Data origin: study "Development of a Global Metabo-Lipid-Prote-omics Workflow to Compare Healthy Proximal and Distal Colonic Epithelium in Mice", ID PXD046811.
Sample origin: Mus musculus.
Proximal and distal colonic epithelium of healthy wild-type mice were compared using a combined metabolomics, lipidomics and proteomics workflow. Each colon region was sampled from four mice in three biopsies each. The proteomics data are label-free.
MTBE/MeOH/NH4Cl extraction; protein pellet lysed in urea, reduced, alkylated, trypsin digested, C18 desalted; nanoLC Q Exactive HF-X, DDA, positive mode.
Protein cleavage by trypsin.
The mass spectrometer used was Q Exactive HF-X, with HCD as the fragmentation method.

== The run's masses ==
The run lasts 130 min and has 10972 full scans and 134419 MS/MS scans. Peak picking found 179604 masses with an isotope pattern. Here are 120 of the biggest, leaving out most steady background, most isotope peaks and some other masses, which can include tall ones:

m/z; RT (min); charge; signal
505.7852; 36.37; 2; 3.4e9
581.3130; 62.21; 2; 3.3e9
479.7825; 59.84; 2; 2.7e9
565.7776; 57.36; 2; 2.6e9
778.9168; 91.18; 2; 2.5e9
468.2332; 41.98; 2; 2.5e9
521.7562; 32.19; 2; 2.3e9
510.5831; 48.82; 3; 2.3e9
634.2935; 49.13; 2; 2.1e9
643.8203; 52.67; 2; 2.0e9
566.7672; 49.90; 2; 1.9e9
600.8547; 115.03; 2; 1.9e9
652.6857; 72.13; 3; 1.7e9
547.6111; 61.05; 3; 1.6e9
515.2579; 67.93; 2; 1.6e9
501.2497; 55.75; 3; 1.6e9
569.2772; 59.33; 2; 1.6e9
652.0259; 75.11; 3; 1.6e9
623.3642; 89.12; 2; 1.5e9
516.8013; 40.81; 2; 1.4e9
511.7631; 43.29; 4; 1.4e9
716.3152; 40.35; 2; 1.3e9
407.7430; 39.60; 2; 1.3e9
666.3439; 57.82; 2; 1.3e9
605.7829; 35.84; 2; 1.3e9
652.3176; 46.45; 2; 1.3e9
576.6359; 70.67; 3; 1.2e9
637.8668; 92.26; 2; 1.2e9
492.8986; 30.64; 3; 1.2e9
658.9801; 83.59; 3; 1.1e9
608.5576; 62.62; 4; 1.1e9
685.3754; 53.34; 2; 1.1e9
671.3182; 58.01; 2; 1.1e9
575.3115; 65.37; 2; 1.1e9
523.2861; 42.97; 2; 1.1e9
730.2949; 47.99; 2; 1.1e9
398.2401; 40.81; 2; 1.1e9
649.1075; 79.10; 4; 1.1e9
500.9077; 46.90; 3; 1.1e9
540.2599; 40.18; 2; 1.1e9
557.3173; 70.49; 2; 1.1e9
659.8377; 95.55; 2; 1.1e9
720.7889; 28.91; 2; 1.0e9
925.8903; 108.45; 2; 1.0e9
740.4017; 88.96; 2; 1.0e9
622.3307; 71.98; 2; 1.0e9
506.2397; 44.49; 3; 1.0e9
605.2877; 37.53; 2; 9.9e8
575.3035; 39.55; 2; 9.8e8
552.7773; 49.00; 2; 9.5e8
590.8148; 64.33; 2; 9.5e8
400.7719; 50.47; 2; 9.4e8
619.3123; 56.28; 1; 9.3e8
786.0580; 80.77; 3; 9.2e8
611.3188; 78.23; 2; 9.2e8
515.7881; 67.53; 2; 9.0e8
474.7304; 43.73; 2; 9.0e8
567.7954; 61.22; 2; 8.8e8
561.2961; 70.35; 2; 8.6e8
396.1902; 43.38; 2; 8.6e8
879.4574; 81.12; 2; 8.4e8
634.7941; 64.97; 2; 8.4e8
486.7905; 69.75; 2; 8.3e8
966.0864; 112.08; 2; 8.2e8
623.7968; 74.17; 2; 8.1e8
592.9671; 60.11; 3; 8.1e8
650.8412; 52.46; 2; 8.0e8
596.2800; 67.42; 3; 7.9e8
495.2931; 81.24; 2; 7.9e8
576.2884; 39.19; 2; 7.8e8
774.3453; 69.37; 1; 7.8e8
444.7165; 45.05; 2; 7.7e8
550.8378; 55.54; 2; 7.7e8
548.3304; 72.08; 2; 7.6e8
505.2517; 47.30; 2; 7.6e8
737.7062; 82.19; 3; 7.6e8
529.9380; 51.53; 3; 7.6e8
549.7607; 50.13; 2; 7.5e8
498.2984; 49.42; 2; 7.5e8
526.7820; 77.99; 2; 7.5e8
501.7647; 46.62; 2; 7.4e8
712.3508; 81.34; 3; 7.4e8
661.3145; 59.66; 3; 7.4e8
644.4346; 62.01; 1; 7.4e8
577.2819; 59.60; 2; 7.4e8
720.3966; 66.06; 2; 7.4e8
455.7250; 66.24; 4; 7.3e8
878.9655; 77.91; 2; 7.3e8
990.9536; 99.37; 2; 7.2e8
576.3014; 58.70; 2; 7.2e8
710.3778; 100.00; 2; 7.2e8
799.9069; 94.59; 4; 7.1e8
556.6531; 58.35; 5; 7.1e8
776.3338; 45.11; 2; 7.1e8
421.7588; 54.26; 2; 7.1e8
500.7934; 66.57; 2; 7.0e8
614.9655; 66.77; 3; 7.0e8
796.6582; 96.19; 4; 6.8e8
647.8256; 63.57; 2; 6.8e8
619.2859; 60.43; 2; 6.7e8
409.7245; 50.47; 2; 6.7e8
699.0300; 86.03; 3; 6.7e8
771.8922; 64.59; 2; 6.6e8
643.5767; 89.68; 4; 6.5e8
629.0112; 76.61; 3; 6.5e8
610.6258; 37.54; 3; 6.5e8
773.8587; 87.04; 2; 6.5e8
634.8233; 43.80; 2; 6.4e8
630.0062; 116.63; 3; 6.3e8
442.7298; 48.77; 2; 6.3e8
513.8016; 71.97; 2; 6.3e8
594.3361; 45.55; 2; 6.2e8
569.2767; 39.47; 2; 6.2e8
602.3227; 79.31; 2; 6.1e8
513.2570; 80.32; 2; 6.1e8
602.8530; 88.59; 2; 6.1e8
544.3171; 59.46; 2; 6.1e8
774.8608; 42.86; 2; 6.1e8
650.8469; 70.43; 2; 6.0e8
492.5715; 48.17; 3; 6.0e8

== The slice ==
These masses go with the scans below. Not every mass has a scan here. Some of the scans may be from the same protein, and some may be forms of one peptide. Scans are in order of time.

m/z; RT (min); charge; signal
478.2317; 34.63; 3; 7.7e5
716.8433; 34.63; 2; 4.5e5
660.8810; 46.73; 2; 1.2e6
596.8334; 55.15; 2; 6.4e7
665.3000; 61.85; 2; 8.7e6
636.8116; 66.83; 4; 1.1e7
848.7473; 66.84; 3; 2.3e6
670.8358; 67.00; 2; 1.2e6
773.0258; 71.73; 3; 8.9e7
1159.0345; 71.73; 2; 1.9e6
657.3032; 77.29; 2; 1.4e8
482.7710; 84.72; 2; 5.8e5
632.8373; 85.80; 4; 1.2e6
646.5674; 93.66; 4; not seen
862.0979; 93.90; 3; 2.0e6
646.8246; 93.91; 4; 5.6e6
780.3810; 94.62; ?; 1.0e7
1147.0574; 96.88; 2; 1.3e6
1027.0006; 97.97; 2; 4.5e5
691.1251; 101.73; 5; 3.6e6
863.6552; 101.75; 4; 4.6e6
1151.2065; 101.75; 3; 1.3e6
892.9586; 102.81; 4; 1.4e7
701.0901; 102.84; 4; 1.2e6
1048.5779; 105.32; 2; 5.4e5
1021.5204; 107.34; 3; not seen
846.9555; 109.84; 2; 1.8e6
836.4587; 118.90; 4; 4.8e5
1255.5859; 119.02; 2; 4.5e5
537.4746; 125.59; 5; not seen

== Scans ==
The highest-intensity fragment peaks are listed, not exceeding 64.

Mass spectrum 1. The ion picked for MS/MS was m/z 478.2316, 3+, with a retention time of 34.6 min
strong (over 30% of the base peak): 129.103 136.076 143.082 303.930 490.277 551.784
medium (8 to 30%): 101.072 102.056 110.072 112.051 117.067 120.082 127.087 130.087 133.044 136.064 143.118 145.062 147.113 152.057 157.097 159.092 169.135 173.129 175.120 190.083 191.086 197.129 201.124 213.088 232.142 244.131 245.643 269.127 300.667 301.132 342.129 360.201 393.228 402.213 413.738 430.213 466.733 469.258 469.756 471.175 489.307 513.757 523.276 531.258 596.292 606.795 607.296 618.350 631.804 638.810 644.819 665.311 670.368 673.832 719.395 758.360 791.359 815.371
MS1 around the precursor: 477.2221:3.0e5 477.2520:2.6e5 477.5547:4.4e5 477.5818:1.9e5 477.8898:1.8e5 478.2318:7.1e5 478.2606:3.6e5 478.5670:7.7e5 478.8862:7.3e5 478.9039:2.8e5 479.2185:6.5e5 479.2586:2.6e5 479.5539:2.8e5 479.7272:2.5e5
Fragment matches: 147.113: y1 +K, 489.307: y4 +DKV, 618.350: y5 +E, 719.395: y6 +T, 360.201: y6^2, 596.292: y10^2, 644.819: y11^2 +P, 430.213: y11^3, 145.062: b2 +SG, 129.103: y1-H2O, 130.087: y1-NH3, 117.067: a2, 102.056: Imm-E
Possible identities:
#1 SGPDEEVTEDKVK, fairly high, 90%
From: Ankyrin-3 (Ank3, G5E8K5)

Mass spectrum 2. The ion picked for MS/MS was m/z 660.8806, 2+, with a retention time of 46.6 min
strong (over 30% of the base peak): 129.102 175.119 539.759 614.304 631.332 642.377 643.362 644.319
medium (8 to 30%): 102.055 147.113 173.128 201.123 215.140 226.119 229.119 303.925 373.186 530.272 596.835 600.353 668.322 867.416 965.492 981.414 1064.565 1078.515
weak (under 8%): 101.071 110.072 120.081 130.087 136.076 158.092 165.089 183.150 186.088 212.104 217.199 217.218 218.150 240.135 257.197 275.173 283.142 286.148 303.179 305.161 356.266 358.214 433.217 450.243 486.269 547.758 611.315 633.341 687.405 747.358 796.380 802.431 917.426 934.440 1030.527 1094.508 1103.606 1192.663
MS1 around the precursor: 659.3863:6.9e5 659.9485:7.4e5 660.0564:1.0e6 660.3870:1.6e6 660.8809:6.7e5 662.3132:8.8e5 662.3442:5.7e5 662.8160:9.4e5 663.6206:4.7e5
Fragment matches: 147.113: y1 +K, 218.150: y2 +A, 687.405: y6, 802.431: y7 +D, 965.492: y8 +Y, 1064.565: y9 +V, 1192.663: y10 +K, 596.835: y10^2, 257.197: b2 +KK, 356.266: b3 +V, 1103.606: b9, 129.102: y1-H2O, 130.087: y1-NH3, 201.123: y2-NH3, 102.055: Imm-E, 136.076: Imm-Y
Possible identities:
#1 KKVYDLNEIAK, fairly high, 90%
From: Ester hydrolase C11orf54 homolog (Q91V76)
Another precursor seems to contribute: LEPNAQAQMYR (2+, m/z 660.82): 175.119: y1, 668.322: y5, 796.380: y6, 867.416: y7, 1078.515: y9

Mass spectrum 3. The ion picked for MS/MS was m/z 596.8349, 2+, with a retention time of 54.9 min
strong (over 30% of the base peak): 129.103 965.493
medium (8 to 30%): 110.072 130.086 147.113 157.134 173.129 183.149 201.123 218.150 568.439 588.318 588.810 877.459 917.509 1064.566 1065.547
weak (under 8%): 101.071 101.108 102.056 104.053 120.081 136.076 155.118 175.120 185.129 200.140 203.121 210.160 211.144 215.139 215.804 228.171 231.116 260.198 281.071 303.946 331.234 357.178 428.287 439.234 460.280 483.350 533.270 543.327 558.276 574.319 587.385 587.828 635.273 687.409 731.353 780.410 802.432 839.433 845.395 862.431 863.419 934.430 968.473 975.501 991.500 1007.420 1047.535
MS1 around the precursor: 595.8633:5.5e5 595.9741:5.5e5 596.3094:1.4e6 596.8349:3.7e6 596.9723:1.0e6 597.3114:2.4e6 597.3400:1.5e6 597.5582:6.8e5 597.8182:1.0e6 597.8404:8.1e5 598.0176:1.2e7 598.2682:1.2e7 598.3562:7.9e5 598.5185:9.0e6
Compared with scan 2, the neutral mass is about 128.09 Da lighter. Recurring here: scan 2's y1, y2, y6, y7, y8 and y9. Shifted by that mass: that scan's b3 to 228.171 (b2 here).
Fragment matches: 147.113: y1 +K, 218.150: y2 +A, 331.234: y3 +I, 460.280: y4 +E, 574.319: y5 +N, 687.409: y6 +L, 802.432: y7 +D, 965.493: y8 +Y, 1064.566: y9 +V, 228.171: b2 +KV, 862.431: b7, 129.103: y1-H2O, 130.086: y1-NH3, 200.140: y2-H2O, 201.123: y2-NH3, 1047.535: y9-NH3, 210.160: b2-H2O, 211.144: b2-NH3, 101.108: a1, 587.828: precursor-H2O^2, 588.318: precursor-NH3^2, 357.178: int(LNE), 102.056: Imm-E, 136.076: Imm-Y
Possible identities:
#1 KVYDLNEIAK, high, 99%
From: Ester hydrolase C11orf54 homolog (Q91V76)

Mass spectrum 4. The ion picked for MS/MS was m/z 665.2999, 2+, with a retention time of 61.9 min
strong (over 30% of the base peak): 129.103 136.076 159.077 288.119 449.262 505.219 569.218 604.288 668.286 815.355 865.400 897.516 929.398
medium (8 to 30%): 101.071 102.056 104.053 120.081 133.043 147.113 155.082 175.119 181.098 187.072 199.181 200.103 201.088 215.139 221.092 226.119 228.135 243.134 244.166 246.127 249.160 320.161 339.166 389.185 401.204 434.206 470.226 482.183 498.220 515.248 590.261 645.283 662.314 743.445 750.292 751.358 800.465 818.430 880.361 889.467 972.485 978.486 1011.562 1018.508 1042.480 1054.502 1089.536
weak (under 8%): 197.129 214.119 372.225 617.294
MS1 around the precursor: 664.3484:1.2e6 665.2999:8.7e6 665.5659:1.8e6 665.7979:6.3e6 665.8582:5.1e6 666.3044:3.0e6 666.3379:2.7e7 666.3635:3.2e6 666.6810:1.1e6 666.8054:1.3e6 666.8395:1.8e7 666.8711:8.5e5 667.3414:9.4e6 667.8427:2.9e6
Fragment matches: 175.119: y1 +R, 482.183: y3 +C[+57.0215]M[+15.9949], 569.218: y4 +S, 668.286: y5 +V, 815.355: y6 +F, 929.398: y7 +N, 1042.480: y8 +L, 159.077: b2 +TG, 288.119: b3 +E, 401.204: b4 +L, 515.248: b5 +N, 662.314: b6 +F, 505.219: y4-CH4SO, 604.288: y5-CH4SO, 751.358: y6-CH4SO, 865.400: y7-CH4SO, 978.486: y8-CH4SO, 498.220: b5-NH3, 645.283: b6-NH3, 102.056: Imm-E, 104.053: Imm-M, 120.081: Imm-F, 133.043: Imm-C(cam)
Possible identities:
#1 TGELNFVSC[+57.0215]M[+15.9949]R, high, 99%
From: Ester hydrolase C11orf54 homolog (Q91V76)
Another precursor seems to contribute: YGVNPGPIVGTTR (2+, m/z 665.86): 221.092: b2, 320.161: b3, 434.206: b4, 743.445: y7, 800.465: y8, 897.516: y9, 1011.562: y10

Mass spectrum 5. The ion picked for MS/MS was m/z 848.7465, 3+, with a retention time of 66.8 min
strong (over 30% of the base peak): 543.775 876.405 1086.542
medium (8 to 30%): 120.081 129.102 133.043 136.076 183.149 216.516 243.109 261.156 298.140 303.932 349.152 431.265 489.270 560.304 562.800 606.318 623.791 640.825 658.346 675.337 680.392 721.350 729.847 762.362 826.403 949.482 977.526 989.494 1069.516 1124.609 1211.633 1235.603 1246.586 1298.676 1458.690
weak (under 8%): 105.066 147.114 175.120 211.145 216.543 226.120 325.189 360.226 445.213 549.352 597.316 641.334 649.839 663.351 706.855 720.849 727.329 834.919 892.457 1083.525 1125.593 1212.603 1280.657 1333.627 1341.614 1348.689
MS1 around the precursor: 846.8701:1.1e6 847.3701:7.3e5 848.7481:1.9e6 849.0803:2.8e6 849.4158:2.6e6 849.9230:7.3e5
Fragment matches: 147.114: y1 +K, 261.156: y2 +N, 360.226: y3 +V, 431.265: y4 +A, 560.304: y5 +E, 675.337: y6 +D, 762.362: y7 +S, 876.405: y8 +N, 989.494: y9 +L, 1086.542: y10 +P, 543.775: y10^2, 1246.586: y11 +C[+57.0215], 623.791: y11^2, 1333.627: y12 +S, 549.352: b5, 680.392: b6 +M, 977.526: b9 +PAE, 489.270: b9^2, 1124.609: b10 +F, 562.800: b10^2, 1211.633: b11 +S, 606.318: b11^2, 1298.676: b12 +S, 649.839: b12^2, 1458.690: b13 +C[+57.0215], 729.847: b13^2, 834.919: b15^2 +PL, 129.102: y1-H2O, 1069.516: y10-NH3, 211.145: b2-NH3, 597.316: b11-H2O^2, 1280.657: b12-H2O, 640.825: b12-H2O^2, 720.849: b13-H2O^2, 826.403: b15-NH3^2, 298.140: int(PAE), 325.189: int(PLN), 445.213: int(PAEF), 120.081: Imm-F, 133.043: Imm-C(cam), 721.350: b13-H2O^2 isotope
Possible identities:
#1 VKAHIMPAEFSSC[+57.0215]PLNSDEAVNK, high, 99%
From: Ester hydrolase C11orf54 homolog (Q91V76)

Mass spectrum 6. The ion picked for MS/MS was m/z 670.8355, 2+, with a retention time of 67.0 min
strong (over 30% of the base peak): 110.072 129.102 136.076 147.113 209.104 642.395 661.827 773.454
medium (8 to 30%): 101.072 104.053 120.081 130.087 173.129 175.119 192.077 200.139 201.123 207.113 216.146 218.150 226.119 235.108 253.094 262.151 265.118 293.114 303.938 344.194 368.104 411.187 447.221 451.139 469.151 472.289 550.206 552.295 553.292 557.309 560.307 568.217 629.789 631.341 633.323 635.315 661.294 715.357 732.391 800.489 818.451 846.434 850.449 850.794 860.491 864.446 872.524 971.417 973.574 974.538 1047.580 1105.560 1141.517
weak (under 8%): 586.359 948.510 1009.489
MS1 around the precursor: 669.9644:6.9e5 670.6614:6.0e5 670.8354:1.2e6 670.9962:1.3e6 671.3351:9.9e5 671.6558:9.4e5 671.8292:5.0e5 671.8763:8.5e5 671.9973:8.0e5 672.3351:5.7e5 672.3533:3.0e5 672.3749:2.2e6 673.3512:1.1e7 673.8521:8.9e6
Fragment matches: 175.119: y1 +R, 262.151: y2 +S, 472.289: y4 +PL, 773.454: y7 +TSL, 872.524: y8 +V, 973.574: y9 +T, 368.104: b3 +C[+39.9949]SH, 469.151: b4 +T, 568.217: b5 +V, 451.139: b4-H2O, 550.206: b5-H2O, 661.827: precursor-H2O^2, 110.072: Imm-H
Possible identities:
#1 C[+39.9949]SHTVTSLPLSR, medium, 70%
#2 something else, very low, 30%
From: Serine/threonine-protein kinase VRK3 (Vrk3, Q8K3G5), if the peptide is right

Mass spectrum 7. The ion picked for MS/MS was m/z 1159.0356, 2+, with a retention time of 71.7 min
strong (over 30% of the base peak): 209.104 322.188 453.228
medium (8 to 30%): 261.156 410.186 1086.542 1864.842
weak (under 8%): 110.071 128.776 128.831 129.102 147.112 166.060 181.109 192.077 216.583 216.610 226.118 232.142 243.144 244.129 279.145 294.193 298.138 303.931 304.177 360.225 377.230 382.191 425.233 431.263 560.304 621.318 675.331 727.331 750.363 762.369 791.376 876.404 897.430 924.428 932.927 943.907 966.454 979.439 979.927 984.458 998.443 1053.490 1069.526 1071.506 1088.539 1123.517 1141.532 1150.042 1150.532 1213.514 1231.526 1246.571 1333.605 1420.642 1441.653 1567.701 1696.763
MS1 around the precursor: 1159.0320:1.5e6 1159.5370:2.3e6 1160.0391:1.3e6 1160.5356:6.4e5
Against scan 5, the neutral mass is about 227.16 Da lighter. Shared peaks include scan 5's y4, y5, y6, y7, y8, y10, y11 and y12. Moved by the same mass: scan 5's b5 to 322.188 (b3 here), b6 to 453.228 (b4 here), b9 to 750.363 (b7 here), b10 to 897.430 (b8 here), b11 to 984.458 (b9 here).
Fragment matches: 147.112: y1 +K, 261.156: y2 +N, 360.225: y3 +V, 431.263: y4 +A, 560.304: y5 +E, 675.331: y6 +D, 762.369: y7 +S, 876.404: y8 +N, 1086.542: y10 +PL, 1246.571: y11 +C[+57.0215], 1333.605: y12 +S, 1420.642: y13 +S, 1567.701: y14 +F, 1696.763: y15 +E, 1864.842: y17 +PA, 932.927: y17^2, 998.443: y18^2 +M, 1123.517: y20^2 +HI, 209.104: b2 +AH, 322.188: b3 +I, 453.228: b4 +M, 621.318: b6 +PA, 750.363: b7 +E, 897.430: b8 +F, 984.458: b9 +S, 1071.506: b10 +S, 1231.526: b11 +C[+57.0215], 1441.653: b13 +PL, 943.907: b17^2, 129.102: y1-H2O, 243.144: y2-H2O, 244.129: y2-NH3, 1069.526: y10-NH3, 304.177: b3-H2O, 966.454: b9-H2O, 1053.490: b10-H2O, 1213.514: b11-H2O, 181.109: a2, 294.193: a3, 425.233: a4, 1150.042: precursor-H2O^2, 1150.532: precursor-NH3^2, 298.138: int(PAE), 382.191: int(HIM), 110.071: Imm-H
Possible identities:
#1 AHIMPAEFSSC[+57.0215]PLNSDEAVNK, high, 99%
From: Ester hydrolase C11orf54 homolog (Q91V76)

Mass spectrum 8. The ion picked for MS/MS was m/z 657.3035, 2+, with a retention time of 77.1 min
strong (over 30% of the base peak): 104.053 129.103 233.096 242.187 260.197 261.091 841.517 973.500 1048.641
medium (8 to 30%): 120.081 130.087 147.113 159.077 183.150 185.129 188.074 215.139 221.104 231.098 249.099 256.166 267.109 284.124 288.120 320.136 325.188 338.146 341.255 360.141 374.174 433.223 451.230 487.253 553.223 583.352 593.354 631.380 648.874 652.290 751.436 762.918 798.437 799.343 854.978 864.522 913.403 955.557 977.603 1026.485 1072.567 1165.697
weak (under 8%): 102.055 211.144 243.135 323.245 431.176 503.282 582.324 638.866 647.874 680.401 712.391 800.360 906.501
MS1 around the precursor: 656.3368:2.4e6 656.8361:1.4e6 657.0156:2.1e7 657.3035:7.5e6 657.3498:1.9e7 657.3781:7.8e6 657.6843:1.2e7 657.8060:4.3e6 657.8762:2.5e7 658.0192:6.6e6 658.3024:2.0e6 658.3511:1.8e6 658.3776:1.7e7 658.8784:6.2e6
Relative to scan 4, this peptide measures about 15.99 Da lighter. The peaks in common include scan 4's b2 and b3. Moved by the same mass: scan 4's y4 to 553.223, y5 to 652.290, y7 to 913.403, y8 to 1026.485.
Fragment matches: 553.223: y4, 652.290: y5 +V, 913.403: y7 +NF, 1026.485: y8 +L, 159.077: b2 +TG, 288.120: b3 +E, 102.055: Imm-E, 104.053: Imm-M, 120.081: Imm-F
Possible identities:
#1 TGELNFVSC[+57.0215]MR, fairly high, 90%
From: Ester hydrolase C11orf54 homolog (Q91V76)
Another precursor seems to contribute: MEIATEEPLNPIKQDIK (3+, m/z 657.02): 147.113: y1, 260.197: y2, 261.091: b2, 374.174: b3, 503.282: y4, 631.380: y5, 841.517: y7, 955.557: y8, 1165.697: y10

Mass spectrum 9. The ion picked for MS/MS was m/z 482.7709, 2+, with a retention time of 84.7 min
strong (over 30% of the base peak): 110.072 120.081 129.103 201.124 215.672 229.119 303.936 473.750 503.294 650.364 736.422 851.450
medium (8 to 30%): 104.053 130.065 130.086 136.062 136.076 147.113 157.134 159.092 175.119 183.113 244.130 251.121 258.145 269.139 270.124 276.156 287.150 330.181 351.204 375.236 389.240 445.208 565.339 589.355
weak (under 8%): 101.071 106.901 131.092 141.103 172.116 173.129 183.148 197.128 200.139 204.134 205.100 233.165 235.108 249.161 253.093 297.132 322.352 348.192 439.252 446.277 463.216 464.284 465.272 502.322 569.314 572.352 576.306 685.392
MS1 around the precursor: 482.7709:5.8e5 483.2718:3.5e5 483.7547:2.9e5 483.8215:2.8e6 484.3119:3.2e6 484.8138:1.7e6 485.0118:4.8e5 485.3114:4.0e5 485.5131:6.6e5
Fragment matches: 147.113: y1 +K, 276.156: y2 +E, 389.240: y3 +I, 502.322: y4 +L, 589.355: y5 +S, 736.422: y6 +F, 851.450: y7 +D, 229.119: b2 +ID, 463.216: b4 +FS, 576.306: b5 +L, 129.103: y1-H2O, 130.086: y1-NH3, 258.145: y2-H2O, 445.208: b4-H2O, 201.124: a2, 348.192: a3, 235.108: int(FS), 120.081: Imm-F
Possible identities:
#1 IDFSLIEK, high, 99%
From: Baculoviral IAP repeat-containing protein 1b (Naip2, Q9QUK4)

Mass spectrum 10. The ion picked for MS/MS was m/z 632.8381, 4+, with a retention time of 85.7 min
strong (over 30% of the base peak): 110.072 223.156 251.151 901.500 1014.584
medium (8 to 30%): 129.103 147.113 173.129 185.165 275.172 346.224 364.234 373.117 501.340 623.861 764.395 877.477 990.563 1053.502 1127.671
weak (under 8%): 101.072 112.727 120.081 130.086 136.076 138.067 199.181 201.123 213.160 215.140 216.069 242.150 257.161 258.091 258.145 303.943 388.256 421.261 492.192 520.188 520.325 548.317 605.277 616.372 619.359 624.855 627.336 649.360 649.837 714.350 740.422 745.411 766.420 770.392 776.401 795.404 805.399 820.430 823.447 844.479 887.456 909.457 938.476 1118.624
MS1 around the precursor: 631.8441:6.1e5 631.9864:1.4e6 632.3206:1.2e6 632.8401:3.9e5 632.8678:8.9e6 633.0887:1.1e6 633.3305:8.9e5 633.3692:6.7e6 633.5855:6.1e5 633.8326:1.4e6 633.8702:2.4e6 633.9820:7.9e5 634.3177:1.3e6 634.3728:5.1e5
Fragment matches: 147.113: y1 +K, 887.456: y8, 649.837: y12^2, 714.350: y13^2 +E, 820.430: y15^2 +VI, 776.401: y21^3, 201.123: b2 +SL, 129.103: y1-H2O, 130.086: y1-NH3, 173.129: a2
Possible identities:
#1 SLEETSKLVIEDAPKPC[+57.0215]VPVGMK as its M+1 isotope, low, 60%
#2 VLSVC[+57.0215]PEVFTMHQRDIDRVVK, very low, 5%
#3 something else, very low, 35%
From: Ankyrin-3 (Ank3, G5E8K5), if the peptide is right

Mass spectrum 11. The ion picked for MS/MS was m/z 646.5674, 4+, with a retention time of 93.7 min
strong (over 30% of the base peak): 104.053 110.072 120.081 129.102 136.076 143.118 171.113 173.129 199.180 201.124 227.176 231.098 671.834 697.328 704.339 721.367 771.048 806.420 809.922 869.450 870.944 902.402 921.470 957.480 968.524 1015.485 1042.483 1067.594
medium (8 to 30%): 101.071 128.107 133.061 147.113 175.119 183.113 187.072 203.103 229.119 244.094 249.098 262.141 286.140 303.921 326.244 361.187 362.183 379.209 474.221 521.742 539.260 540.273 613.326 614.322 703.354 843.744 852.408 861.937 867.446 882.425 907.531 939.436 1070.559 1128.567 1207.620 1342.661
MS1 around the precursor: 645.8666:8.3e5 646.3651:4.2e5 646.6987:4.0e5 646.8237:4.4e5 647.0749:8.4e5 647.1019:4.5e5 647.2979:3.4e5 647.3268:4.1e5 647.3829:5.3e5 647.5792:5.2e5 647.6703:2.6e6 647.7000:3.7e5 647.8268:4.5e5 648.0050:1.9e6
Fragment matches: 175.119: y1 +R, 539.260: y4 +YNS, 697.328: y6 +SA, 957.480: y8 +FI, 1070.559: y9 +L, 1207.620: y10 +H, 809.922: y14^2, 249.098: b2 +[-17.0265]-QH, 362.183: b3 +I, 704.339: b6 +LND, 101.071: Imm-Q, 104.053: Imm-M, 110.072: Imm-H, 120.081: Imm-F, 136.076: Imm-Y
Possible identities:
#1 [-17.0265]-QHILNDM[+15.9949]NPSNLHLFISAYNSR, fairly high, 90%
From: Protein NDRG1 (Ndrg1, Q62433)
Another precursor seems to contribute: ILVVNAAYFVGK (2+, m/z 647.38): 147.113: y1, 227.176: b2, 326.244: b3, 869.450: y8, 968.524: y9, 1067.594: y10

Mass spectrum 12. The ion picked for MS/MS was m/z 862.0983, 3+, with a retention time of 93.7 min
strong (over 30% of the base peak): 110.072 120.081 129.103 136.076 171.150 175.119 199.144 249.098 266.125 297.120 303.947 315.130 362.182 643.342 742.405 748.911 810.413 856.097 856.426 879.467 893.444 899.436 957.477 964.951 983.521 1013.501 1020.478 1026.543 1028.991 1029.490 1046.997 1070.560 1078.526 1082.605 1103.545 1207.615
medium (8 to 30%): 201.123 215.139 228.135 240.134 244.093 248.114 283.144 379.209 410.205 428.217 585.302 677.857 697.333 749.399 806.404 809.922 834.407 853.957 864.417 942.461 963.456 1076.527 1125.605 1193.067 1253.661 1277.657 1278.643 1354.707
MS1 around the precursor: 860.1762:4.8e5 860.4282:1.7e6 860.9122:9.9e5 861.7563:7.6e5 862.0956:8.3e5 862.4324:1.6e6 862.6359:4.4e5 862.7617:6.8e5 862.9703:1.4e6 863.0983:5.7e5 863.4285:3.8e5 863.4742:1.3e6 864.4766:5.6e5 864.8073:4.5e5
Against scan 11, this peptide measures about 1.03 Da heavier. The peaks in common include scan 11's y1, y6, y8, y9, y10 and y14^2.
Fragment matches: 175.119: y1 +R, 697.333: y6, 810.413: y7 +I, 957.477: y8 +F, 1070.560: y9 +L, 1207.615: y10 +H, 809.922: y14^2, 1046.997: y18^2, 1103.545: y19^2 +L, 266.125: b2 +QH, 379.209: b3 +I, 248.114: b2-H2O, 249.098: b2-NH3, 362.182: b3-NH3, 856.097: precursor-H2O^3, 856.426: precursor-NH3^3, 110.072: Imm-H, 120.081: Imm-F, 136.076: Imm-Y
Possible identities:
#1 QHILNDMNPSNLHLFISAYNSR, fairly high, 90%
From: Protein NDRG1 (Ndrg1, Q62433)
Another precursor seems to contribute: ENALVQMADASQAQLAMNHLSGQR (3+, m/z 861.75): 244.093: b2, 315.130: b3, 428.217: b4, 942.461: y8, 1013.501: y9

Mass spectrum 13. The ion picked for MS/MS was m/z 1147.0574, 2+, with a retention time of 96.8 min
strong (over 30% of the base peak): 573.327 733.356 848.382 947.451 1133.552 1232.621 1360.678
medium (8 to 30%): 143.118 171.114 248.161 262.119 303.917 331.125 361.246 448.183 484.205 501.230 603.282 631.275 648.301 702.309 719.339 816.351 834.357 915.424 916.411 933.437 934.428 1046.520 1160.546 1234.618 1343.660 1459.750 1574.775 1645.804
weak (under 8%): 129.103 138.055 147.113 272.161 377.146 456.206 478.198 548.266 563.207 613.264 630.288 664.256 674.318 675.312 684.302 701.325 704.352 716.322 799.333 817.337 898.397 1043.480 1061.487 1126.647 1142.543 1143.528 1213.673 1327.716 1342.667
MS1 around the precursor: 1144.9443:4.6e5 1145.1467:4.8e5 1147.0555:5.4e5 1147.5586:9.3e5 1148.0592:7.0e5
Fragment matches: 147.113: y1 +K, 248.161: y2 +T, 361.246: y3 +L, 573.327: y5 +PD, 733.356: y6 +C[+57.0215], 848.382: y7 +D, 947.451: y8 +V, 1046.520: y9 +V, 1133.552: y10 +S, 1232.621: y11 +V, 1360.678: y12 +Q, 1459.750: y13 +V, 1574.775: y14 +D, 1645.804: y15 +A, 171.114: b2 +GL, 272.161: b3 +T, 501.230: b5 +DN, 648.301: b6 +F, 719.339: b7 +A, 834.357: b8 +D, 933.437: b9 +V, 1061.487: b10 +Q, 129.103: y1-H2O, 1342.667: y12-H2O, 1343.660: y12-NH3, 484.205: b5-NH3, 630.288: b6-H2O, 631.275: b6-NH3, 701.325: b7-H2O, 702.309: b7-NH3, 816.351: b8-H2O, 817.337: b8-NH3, 915.424: b9-H2O, 916.411: b9-NH3, 1043.480: b10-H2O, 1142.543: b11-H2O, 1143.528: b11-NH3, 143.118: a2, 262.119: int(NF), 331.125: int(TDN), 377.146: int(DNF), 448.183: int(DNFA), 478.198: int(TDNF)
Possible identities:
#1 GLTDNFADVQVSVVDC[+57.0215]PDLTK, high, 99%
From: Ester hydrolase C11orf54 homolog (Q91V76)

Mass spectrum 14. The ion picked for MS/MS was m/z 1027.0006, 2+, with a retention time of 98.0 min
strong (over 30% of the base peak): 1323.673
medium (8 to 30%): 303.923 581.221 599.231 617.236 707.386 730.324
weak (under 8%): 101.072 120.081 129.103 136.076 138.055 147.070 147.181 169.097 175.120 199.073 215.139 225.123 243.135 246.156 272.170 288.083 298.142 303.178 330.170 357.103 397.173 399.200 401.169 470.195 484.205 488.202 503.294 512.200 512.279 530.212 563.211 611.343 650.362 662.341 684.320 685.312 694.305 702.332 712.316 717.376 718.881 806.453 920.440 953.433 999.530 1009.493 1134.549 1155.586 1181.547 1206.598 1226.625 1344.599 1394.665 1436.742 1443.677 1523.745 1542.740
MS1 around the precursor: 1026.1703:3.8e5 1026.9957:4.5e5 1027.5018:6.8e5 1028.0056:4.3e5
Fragment matches: 175.120: y1 +R, 246.156: y2 +A, 303.178: y3 +G, 503.294: y5 +SL, 650.362: y6 +F, 707.386: y7 +G, 806.453: y8 +V, 1155.586: y11 +EGY, 1226.625: y12 +A, 1323.673: y13 +P, 662.341: y13^2, 1436.742: y14 +L, 718.881: y14^2, 243.135: b2 +EL, 530.212: b5 +GDD, 617.236: b6 +S, 730.324: b7 +L, 225.123: b2-H2O, 397.173: b4-H2O, 512.200: b5-H2O, 599.231: b6-H2O, 712.316: b7-H2O, 215.139: a2, 702.332: a7, 169.097: int(PA), 288.083: int(GDD), 298.142: int(PAE), 401.169: int(LGDD), 120.081: Imm-F, 136.076: Imm-Y
Possible identities:
#1 ELGDDSLPAEGYVGFSLGAR, high, 99%
From: Ankyrin-3 (Ank3, G5E8K5)

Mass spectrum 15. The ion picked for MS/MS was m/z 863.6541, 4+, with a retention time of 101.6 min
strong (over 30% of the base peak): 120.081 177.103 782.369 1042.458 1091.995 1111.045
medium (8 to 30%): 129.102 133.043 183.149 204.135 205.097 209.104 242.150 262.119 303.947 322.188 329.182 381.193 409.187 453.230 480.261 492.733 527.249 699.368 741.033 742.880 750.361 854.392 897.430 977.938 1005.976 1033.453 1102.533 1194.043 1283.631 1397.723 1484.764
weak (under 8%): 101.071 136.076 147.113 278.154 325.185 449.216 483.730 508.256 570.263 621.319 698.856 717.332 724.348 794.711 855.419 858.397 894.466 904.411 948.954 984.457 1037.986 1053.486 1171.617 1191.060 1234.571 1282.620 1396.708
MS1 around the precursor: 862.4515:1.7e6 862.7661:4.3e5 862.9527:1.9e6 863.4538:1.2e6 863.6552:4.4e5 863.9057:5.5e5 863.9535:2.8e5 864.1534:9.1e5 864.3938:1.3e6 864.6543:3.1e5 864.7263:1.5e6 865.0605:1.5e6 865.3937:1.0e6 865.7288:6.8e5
Relative to scan 7, the neutral mass is about 1134.53 Da heavier. Recurring here: that scan's b2, b3, b4, b6, b7, b8, b9 and y1.
Fragment matches: 147.113: y1 +K, 278.154: y2 +M, 570.263: y4 +YE, 717.332: y5 +F, 854.392: y6 +H, 948.954: y15^2, 1005.976: y16^2 +N, 1111.045: y18^2 +PL, 741.033: y18^3, 1191.060: y19^2 +C[+57.0215], 1234.571: y20^2 +S, 209.104: b2 +AH, 322.188: b3 +I, 453.230: b4 +M, 621.319: b6 +PA, 750.361: b7 +E, 897.430: b8 +F, 449.216: b8^2, 984.457: b9 +S, 492.733: b9^2, 129.102: y1-H2O, 1102.533: y18-NH3^2, 483.730: b9-H2O^2, 1053.486: b10-H2O, 527.249: b10-H2O^2, 325.185: int(PLN), 120.081: Imm-F, 133.043: Imm-C(cam), 136.076: Imm-Y
Possible identities:
#1 AHIMPAEFSSC[+57.0215]PLNSDEAVNKWLHFYEMK, high, 99%
From: Ester hydrolase C11orf54 homolog (Q91V76)

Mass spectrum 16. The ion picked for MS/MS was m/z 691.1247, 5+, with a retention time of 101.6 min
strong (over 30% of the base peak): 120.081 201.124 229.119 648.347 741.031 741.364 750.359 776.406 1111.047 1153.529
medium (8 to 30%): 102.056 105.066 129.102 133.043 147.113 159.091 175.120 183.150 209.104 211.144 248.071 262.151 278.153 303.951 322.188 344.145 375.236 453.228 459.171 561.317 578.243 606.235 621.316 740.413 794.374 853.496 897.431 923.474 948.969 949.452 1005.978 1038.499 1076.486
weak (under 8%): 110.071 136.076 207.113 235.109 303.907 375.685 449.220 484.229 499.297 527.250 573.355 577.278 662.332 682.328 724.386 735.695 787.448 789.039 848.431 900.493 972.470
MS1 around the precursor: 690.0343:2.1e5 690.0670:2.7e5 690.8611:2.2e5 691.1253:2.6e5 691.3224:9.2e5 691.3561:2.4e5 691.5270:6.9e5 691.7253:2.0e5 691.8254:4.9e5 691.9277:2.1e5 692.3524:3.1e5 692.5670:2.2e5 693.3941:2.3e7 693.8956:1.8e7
Same neutral mass as scan 15, in a different charge state and at about the same time. Recurring here: scan 15's b7, b8, b8^2, y1, y2, y16^2, y18^2 and y18^3.
Fragment matches: 147.113: y1 +K, 278.153: y2 +M, 577.278: y8^2, 1005.978: y16^2, 1111.047: y18^2 +PL, 741.031: y18^3, 794.374: y19^3 +C[+57.0215], 209.104: b2 +AH, 322.188: b3 +I, 453.228: b4 +M, 621.316: b6 +PA, 750.359: b7 +E, 375.685: b7^2, 897.431: b8 +F, 449.220: b8^2, 129.102: y1-H2O, 949.452: y7-H2O, 527.250: b10-H2O^2, 183.150: int(PL-CO), 207.113: int(FS-CO), 211.144: int(PL), 235.109: int(FS), 248.071: int(SC[+57.0215]), 102.056: Imm-E, 110.071: Imm-H, 120.081: Imm-F, 133.043: Imm-C(cam), 136.076: Imm-Y, 159.091: Imm-W, 741.364: y18^3 isotope
Possible identities:
#1 AHIMPAEFSSC[+57.0215]PLNSDEAVNKWLHFYEMK, fairly high, 90%
From: Ester hydrolase C11orf54 homolog (Q91V76)
Another precursor seems to contribute: DLDDFQSWLSR (2+, m/z 691.32): 175.120: y1, 229.119: b2, 262.151: y2, 344.145: b3, 375.236: y3, 459.171: b4, 561.317: y4, 648.347: y5, 776.406: y6, 923.474: y7, 1038.499: y8, 1153.529: y9

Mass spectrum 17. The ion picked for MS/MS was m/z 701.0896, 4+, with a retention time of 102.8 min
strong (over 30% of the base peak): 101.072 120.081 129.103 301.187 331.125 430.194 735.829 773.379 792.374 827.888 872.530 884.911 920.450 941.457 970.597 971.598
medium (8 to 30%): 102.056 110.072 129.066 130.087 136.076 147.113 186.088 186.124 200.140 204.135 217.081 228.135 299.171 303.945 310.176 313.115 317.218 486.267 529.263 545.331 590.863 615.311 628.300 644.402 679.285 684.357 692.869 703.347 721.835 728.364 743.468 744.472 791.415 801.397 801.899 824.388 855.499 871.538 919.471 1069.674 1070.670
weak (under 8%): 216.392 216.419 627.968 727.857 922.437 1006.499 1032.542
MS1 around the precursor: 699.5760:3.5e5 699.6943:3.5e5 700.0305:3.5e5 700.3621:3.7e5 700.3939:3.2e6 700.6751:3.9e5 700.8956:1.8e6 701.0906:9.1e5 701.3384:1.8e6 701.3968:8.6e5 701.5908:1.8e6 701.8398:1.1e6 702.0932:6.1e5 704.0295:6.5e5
Fragment matches: 147.113: y1 +K, 204.135: y2 +G, 301.187: y3 +P, 486.267: y5 +GQ, 615.311: y6 +E, 773.379: y8 +AS, 920.450: y9 +F, 679.285: b11^2, 735.829: b12^2 +L, 792.374: b13^2 +L, 827.888: b14^2 +A, 884.911: b15^2 +N, 941.457: b16^2 +L, 627.968: b16^3, 129.103: y1-H2O, 130.087: y1-NH3, 186.124: y2-H2O, 186.088: int(AN), 200.140: int(NL-CO), 217.081: int(SE), 228.135: int(NL), 299.171: int(LAN), 101.072: Imm-Q, 102.056: Imm-E, 110.072: Imm-H, 120.081: Imm-F, 136.076: Imm-Y, 628.300: b16^3 isotope
Possible identities:
#1 YSQKYHDFGC[+57.0215]ALLANLFASEGQPGK, high, 99%
From: Ester hydrolase C11orf54 homolog (Q91V76)
Another precursor seems to contribute: DSQVVQVVLDGLK (2+, m/z 700.39): 317.218: y3, 331.125: b3, 430.194: b4, 529.263: b5, 545.331: y5, 644.402: y6, 743.468: y7, 970.597: y9

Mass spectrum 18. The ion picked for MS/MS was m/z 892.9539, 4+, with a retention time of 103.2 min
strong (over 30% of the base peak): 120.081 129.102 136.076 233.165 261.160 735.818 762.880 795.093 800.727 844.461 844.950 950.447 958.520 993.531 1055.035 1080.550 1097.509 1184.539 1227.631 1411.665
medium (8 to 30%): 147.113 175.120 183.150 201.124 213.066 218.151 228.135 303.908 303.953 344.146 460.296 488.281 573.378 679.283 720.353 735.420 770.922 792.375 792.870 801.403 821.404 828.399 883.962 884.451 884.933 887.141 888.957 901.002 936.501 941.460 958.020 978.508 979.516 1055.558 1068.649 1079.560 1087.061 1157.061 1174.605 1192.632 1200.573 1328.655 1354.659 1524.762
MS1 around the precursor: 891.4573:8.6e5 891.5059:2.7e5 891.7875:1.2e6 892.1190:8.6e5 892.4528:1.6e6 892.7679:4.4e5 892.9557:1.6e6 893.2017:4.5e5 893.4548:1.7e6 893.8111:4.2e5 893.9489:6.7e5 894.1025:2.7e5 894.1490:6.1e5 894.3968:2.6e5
Compared with scan 17, the neutral mass is about 767.46 Da heavier. Recurring here: scan 17's b11^2, b12^2, b13^2, b16^2 and y1. Moved by the same mass: scan 17's y3 to 1068.649 (y10 here).
Fragment matches: 147.113: y1 +K, 218.151: y2 +A, 1068.649: y10, 770.922: y15^2, 844.461: y16^2 +F, 901.002: y17^2 +L, 958.020: y18^2 +N, 993.531: y19^2 +A, 679.283: b11^2, 735.818: b12^2 +L, 792.375: b13^2 +L, 941.460: b16^2 +ANL, 129.102: y1-H2O, 201.124: y2-NH3, 120.081: Imm-F, 136.076: Imm-Y, 792.870: b13^2 isotope, 958.520: y18^2 isotope
Possible identities:
#1 YSQKYHDFGC[+57.0215]ALLANLFASEGQPGKVIEVQAK, fairly high, 90%
From: Ester hydrolase C11orf54 homolog (Q91V76)

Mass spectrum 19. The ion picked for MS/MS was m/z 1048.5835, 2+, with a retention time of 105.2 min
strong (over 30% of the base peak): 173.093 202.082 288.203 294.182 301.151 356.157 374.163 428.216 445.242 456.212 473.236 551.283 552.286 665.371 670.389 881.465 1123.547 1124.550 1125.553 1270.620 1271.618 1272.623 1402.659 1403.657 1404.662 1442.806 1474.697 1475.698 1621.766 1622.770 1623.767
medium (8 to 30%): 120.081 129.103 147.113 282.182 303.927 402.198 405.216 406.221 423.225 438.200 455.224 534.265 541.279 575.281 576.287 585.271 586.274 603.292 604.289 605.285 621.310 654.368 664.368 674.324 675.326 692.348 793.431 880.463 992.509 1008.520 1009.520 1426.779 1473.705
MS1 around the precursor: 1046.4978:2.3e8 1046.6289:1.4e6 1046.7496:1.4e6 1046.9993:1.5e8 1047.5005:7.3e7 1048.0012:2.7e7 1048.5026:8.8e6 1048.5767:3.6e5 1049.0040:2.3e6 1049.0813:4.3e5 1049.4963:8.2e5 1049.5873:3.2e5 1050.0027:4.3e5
Fragment matches: 288.203: y2 +LR, 670.389: y6, 1442.806: y13, 282.182: b3 +APL, 541.279: b5 +VC[+57.0215], 654.368: b6 +L, 1426.779: b13, 664.368: y12-H2O^2, 120.081: Imm-F
Possible identities:
#1 APLVC[+57.0215]LPVFVSKDPGLDLR, fairly high, 90%
From: Ester hydrolase C11orf54 homolog (Q91V76)

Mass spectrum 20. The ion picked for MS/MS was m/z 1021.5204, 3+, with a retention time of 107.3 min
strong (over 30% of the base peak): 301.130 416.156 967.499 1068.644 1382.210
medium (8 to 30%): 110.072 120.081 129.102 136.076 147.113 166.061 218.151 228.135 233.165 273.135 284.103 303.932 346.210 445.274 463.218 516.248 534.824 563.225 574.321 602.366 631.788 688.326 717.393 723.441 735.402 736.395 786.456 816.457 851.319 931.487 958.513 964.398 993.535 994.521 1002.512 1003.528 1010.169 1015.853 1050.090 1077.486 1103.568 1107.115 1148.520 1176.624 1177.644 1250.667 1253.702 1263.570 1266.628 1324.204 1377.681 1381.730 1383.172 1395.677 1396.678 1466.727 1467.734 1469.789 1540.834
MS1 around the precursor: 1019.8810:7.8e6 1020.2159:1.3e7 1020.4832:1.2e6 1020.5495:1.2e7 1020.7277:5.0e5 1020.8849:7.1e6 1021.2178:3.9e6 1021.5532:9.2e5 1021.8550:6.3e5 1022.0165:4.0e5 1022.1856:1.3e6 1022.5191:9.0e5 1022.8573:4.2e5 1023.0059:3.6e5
Compared with scan 18, the neutral mass is about 506.25 Da lighter. The peaks in common include that scan's y1, y2, y10 and y19^2. Shifted by that mass, divided by the ion's charge: scan 18's b16^2 to 688.326 (b12^2 here).
Fragment matches: 147.113: y1 +K, 218.151: y2 +A, 346.210: y3 +Q, 445.274: y4 +V, 574.321: y5 +E, 1068.644: y10, 534.824: y10^2, 1469.789: y14, 735.402: y14^2, 1540.834: y15 +A, 993.535: y19^2, 1050.090: y20^2 +L, 1250.667: y24^2, 1324.204: y25^2 +F, 1381.730: y26^2 +D, 301.130: b2 +YH, 416.156: b3 +D, 563.225: b4 +F, 851.319: b7 +GC[+57.0215]A, 964.398: b8 +L, 1077.486: b9 +L, 1148.520: b10 +A, 631.788: b11^2 +N, 688.326: b12^2 +L, 129.102: y1-H2O, 273.135: a2, 1015.853: precursor-NH3^3, 228.135: int(NL), 110.072: Imm-H, 120.081: Imm-F, 136.076: Imm-Y
Possible identities:
#1 YHDFGC[+57.0215]ALLANLFASEGQPGKVIEVQAK, high, 99%
From: Ester hydrolase C11orf54 homolog (Q91V76)
Another precursor seems to contribute: ISFDLAEYTADVDGVGTLR (2+, m/z 1021.50): 463.218: b4, 602.366: y6, 717.393: y7, 816.457: y8, 931.487: y9, 1103.568: y11, 1266.628: y12, 1395.677: y13

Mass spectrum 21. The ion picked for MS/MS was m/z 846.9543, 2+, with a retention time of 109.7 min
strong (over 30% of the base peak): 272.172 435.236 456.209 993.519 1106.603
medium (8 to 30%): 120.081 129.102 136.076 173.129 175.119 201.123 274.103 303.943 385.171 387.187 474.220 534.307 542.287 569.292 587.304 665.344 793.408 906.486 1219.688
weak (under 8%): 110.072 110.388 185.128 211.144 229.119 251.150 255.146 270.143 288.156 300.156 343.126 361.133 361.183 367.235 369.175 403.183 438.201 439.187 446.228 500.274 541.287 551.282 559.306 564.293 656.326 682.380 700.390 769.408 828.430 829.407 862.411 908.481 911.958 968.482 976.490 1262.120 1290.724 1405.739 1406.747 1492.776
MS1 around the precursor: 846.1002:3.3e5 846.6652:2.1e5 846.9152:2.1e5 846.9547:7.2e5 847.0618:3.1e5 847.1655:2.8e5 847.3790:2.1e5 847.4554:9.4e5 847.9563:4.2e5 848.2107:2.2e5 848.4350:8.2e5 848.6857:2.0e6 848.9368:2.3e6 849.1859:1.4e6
Fragment matches: 175.119: y1 +R, 272.172: y2 +P, 435.236: y3 +Y, 534.307: y4 +V, 665.344: y5 +M, 793.408: y6 +Q, 906.486: y7 +L, 993.519: y8 +S, 1106.603: y9 +I, 1219.688: y10 +L, 1290.724: y11 +A, 1405.739: y12 +D, 1492.776: y13 +S, 201.123: b2 +SL, 288.156: b3 +S, 403.183: b4 +D, 474.220: b5 +A, 587.304: b6 +L, 700.390: b7 +I, 255.146: y2-NH3, 976.490: y8-NH3, 270.143: b3-H2O, 385.171: b4-H2O, 456.209: b5-H2O, 569.292: b6-H2O, 682.380: b7-H2O, 769.408: b8-H2O, 173.129: a2, 446.228: a5, 559.306: a6, 185.128: int(AL), 274.103: int(SDA), 300.156: int(DAL), 387.187: int(LSDA), 136.076: Imm-Y, 1406.747: y12 isotope
Possible identities:
#1 SLSDALISLQMVYPR, high, 99%
From: Nck-associated protein 1 (Nckap1, P28660)

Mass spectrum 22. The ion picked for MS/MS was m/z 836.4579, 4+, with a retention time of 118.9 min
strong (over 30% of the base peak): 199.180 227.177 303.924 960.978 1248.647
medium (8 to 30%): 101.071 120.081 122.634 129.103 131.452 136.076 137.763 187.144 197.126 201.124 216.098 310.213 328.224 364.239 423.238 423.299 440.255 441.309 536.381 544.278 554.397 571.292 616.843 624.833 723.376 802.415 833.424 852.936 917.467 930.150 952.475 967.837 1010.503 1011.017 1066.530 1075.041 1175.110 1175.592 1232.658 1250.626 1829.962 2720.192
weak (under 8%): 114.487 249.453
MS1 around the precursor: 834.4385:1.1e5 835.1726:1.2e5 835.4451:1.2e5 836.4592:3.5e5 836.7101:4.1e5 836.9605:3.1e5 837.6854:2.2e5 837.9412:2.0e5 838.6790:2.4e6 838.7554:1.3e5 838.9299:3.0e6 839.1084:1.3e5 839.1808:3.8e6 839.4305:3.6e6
Fragment matches: 1248.647: y10, 624.833: y10^2, 802.415: y13^2 +NQL, 852.936: y14^2 +T, 917.467: y15^2 +E, 960.978: y16^2 +S, 1010.503: y17^2 +V, 1075.041: y18^2 +E, 1175.110: y20^2 +SL, 930.150: y24^3, 967.837: y25^3 +L, 227.177: b2 +LL, 441.309: b4 +LT, 554.397: b5 +L, 129.103: y1-H2O, 952.475: y16-NH3^2, 1066.530: y18-NH3^2, 423.299: b4-H2O, 536.381: b5-H2O, 199.180: a2, 201.124: int(SL), 216.098: int(QS), 310.213: int(LLT-H2O), 328.224: int(LLT), 101.071: Imm-Q, 120.081: Imm-F
Possible identities:
#1 LLLTLPTLQSLEVSETNQLPDQLFHNLHK as its M+1 isotope, medium, 80%
#2 LLLTLPTLQ[+0.9840]SLEVSETNQLPDQLFHNLHK, very low, 5%
#3 something else, very low, 15%
From: Baculoviral IAP repeat-containing protein 1b (Naip2, Q9QUK4)

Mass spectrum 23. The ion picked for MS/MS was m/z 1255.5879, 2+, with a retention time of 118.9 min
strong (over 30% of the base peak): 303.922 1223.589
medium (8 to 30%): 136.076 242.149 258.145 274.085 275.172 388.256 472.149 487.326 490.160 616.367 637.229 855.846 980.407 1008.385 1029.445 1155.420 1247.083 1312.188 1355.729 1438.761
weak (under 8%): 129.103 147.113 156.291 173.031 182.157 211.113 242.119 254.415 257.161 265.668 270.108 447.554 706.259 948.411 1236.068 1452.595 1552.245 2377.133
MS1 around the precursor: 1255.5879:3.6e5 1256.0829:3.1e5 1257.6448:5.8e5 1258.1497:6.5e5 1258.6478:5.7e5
Fragment matches: 147.113: y1 +K, 275.172: y2 +Q, 388.256: y3 +L, 487.326: y4 +V, 616.367: y5 +E, 1355.729: y12, 274.085: b2 +[+42.0106]-AC[+57.0215], 490.160: b4 +SE, 637.229: b5 +F, 1008.385: b8 +SFH, 1155.420: b9 +M[+15.9949], 1452.595: b12 +PSL, 855.846: b14^2 +EE, 129.103: y1-H2O, 257.161: y2-H2O, 258.145: y2-NH3, 472.149: b4-H2O, 706.259: b6-H2O, 1223.589: precursor-CH4SO^2, 1247.083: precursor-NH3^2, 242.149: int(LQ)
Possible identities:
#1 [+42.0106]-AC[+57.0215]SEFSFHM[+15.9949]PSLEELAEVLQK, high, 99%
From: Ester hydrolase C11orf54 homolog (Q91V76)

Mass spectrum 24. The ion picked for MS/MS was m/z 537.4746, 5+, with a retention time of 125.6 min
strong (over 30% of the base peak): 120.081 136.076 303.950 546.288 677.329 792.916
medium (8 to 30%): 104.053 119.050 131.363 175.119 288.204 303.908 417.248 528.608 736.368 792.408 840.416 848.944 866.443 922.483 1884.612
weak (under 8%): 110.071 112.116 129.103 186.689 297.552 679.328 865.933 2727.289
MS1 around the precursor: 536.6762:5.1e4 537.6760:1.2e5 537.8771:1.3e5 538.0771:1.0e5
Fragment matches: 175.119: y1 +R, 288.204: y2 +L, 417.248: y3 +E, 546.288: y4 +E, 677.329: y5 +M, 792.408: b14^2, 528.608: b14^3, 848.944: b15^2 +I, 922.483: b16^2 +F, 104.053: Imm-M, 110.071: Imm-H, 120.081: Imm-F, 136.076: Imm-Y, 792.916: b14^2 isotope
Possible identities:
#1 KSADDFIDKHIAELIFYMEELR, fairly high, 90%
From: Nck-associated protein 1 (Nckap1, P28660)

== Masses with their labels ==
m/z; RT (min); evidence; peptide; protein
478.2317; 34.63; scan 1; SGPDEEVTEDKVK; Ank3
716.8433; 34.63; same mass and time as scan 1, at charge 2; SGPDEEVTEDKVK; Ank3
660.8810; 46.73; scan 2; KKVYDLNEIAK; Ester hydrolase C11orf54 homolog (Q91V76)
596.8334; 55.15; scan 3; KVYDLNEIAK; Ester hydrolase C11orf54 homolog (Q91V76)
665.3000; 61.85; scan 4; TGELNFVSC[+57.0215]M[+15.9949]R; Ester hydrolase C11orf54 homolog (Q91V76)
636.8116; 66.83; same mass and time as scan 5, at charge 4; VKAHIMPAEFSSC[+57.0215]PLNSDEAVNK; Ester hydrolase C11orf54 homolog (Q91V76)
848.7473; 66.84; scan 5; VKAHIMPAEFSSC[+57.0215]PLNSDEAVNK; Ester hydrolase C11orf54 homolog (Q91V76)
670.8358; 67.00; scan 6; C[+39.9949]SHTVTSLPLSR (uncertain); Vrk3, if the peptide is right
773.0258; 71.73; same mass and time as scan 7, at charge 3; AHIMPAEFSSC[+57.0215]PLNSDEAVNK; Ester hydrolase C11orf54 homolog (Q91V76)
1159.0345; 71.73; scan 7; AHIMPAEFSSC[+57.0215]PLNSDEAVNK; Ester hydrolase C11orf54 homolog (Q91V76)
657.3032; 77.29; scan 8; TGELNFVSC[+57.0215]MR; Ester hydrolase C11orf54 homolog (Q91V76)
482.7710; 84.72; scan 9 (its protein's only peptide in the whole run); IDFSLIEK; Naip2 (rests on one peptide)
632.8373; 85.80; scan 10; SLEETSKLVIEDAPKPC[+57.0215]VPVGMK as its M+1 isotope (uncertain); Ank3, if the peptide is right
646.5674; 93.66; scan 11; [-17.0265]-QHILNDM[+15.9949]NPSNLHLFISAYNSR; Ndrg1
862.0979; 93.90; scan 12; QHILNDMNPSNLHLFISAYNSR; Ndrg1
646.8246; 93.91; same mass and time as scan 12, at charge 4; QHILNDMNPSNLHLFISAYNSR; Ndrg1
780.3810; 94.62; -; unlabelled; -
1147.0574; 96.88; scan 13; GLTDNFADVQVSVVDC[+57.0215]PDLTK; Ester hydrolase C11orf54 homolog (Q91V76)
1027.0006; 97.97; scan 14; ELGDDSLPAEGYVGFSLGAR; Ank3
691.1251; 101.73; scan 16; AHIMPAEFSSC[+57.0215]PLNSDEAVNKWLHFYEMK; Ester hydrolase C11orf54 homolog (Q91V76)
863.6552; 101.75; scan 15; AHIMPAEFSSC[+57.0215]PLNSDEAVNKWLHFYEMK; Ester hydrolase C11orf54 homolog (Q91V76)
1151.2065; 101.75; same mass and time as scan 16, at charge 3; AHIMPAEFSSC[+57.0215]PLNSDEAVNKWLHFYEMK; Ester hydrolase C11orf54 homolog (Q91V76)
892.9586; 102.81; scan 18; YSQKYHDFGC[+57.0215]ALLANLFASEGQPGKVIEVQAK; Ester hydrolase C11orf54 homolog (Q91V76)
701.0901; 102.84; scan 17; YSQKYHDFGC[+57.0215]ALLANLFASEGQPGK; Ester hydrolase C11orf54 homolog (Q91V76)
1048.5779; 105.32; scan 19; APLVC[+57.0215]LPVFVSKDPGLDLR; Ester hydrolase C11orf54 homolog (Q91V76)
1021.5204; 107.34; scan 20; YHDFGC[+57.0215]ALLANLFASEGQPGKVIEVQAK; Ester hydrolase C11orf54 homolog (Q91V76)
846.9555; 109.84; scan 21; SLSDALISLQMVYPR; Nckap1
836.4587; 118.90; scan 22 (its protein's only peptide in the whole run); LLLTLPTLQSLEVSETNQLPDQLFHNLHK as its M+1 isotope (uncertain); Naip2 (rests on one peptide)
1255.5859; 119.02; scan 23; [+42.0106]-AC[+57.0215]SEFSFHM[+15.9949]PSLEELAEVLQK; Ester hydrolase C11orf54 homolog (Q91V76)
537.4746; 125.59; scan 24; KSADDFIDKHIAELIFYMEELR; Nckap1

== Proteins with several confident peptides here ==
- Scans 1 and 14: 2 peptides of Ankyrin-3 (Ank3, G5E8K5). These scans cover residues 892-911 and 1731-1743 of its 1961 residues. Scan 10 may belong here too.
- Scans 2, 3, 4, 5, 7, 8, 13, 15, 16, 17, 18, 19, 20 and 23: 12 peptides of Ester hydrolase C11orf54 homolog (Q91V76). These scans cover residues 2-43, 75-85, 145-176, 179-189 and 214-263 of its 315 residues.
- Scans 9 and 22: 2 peptides of Baculoviral IAP repeat-containing protein 1b (Naip2, Q9QUK4). These scans cover residues 973-980 and 1116-1144 of its 1447 residues.
- Scans 21 and 24: 2 peptides of Nck-associated protein 1 (Nckap1, P28660). These scans cover residues 202-216 and 395-416 of its 1128 residues.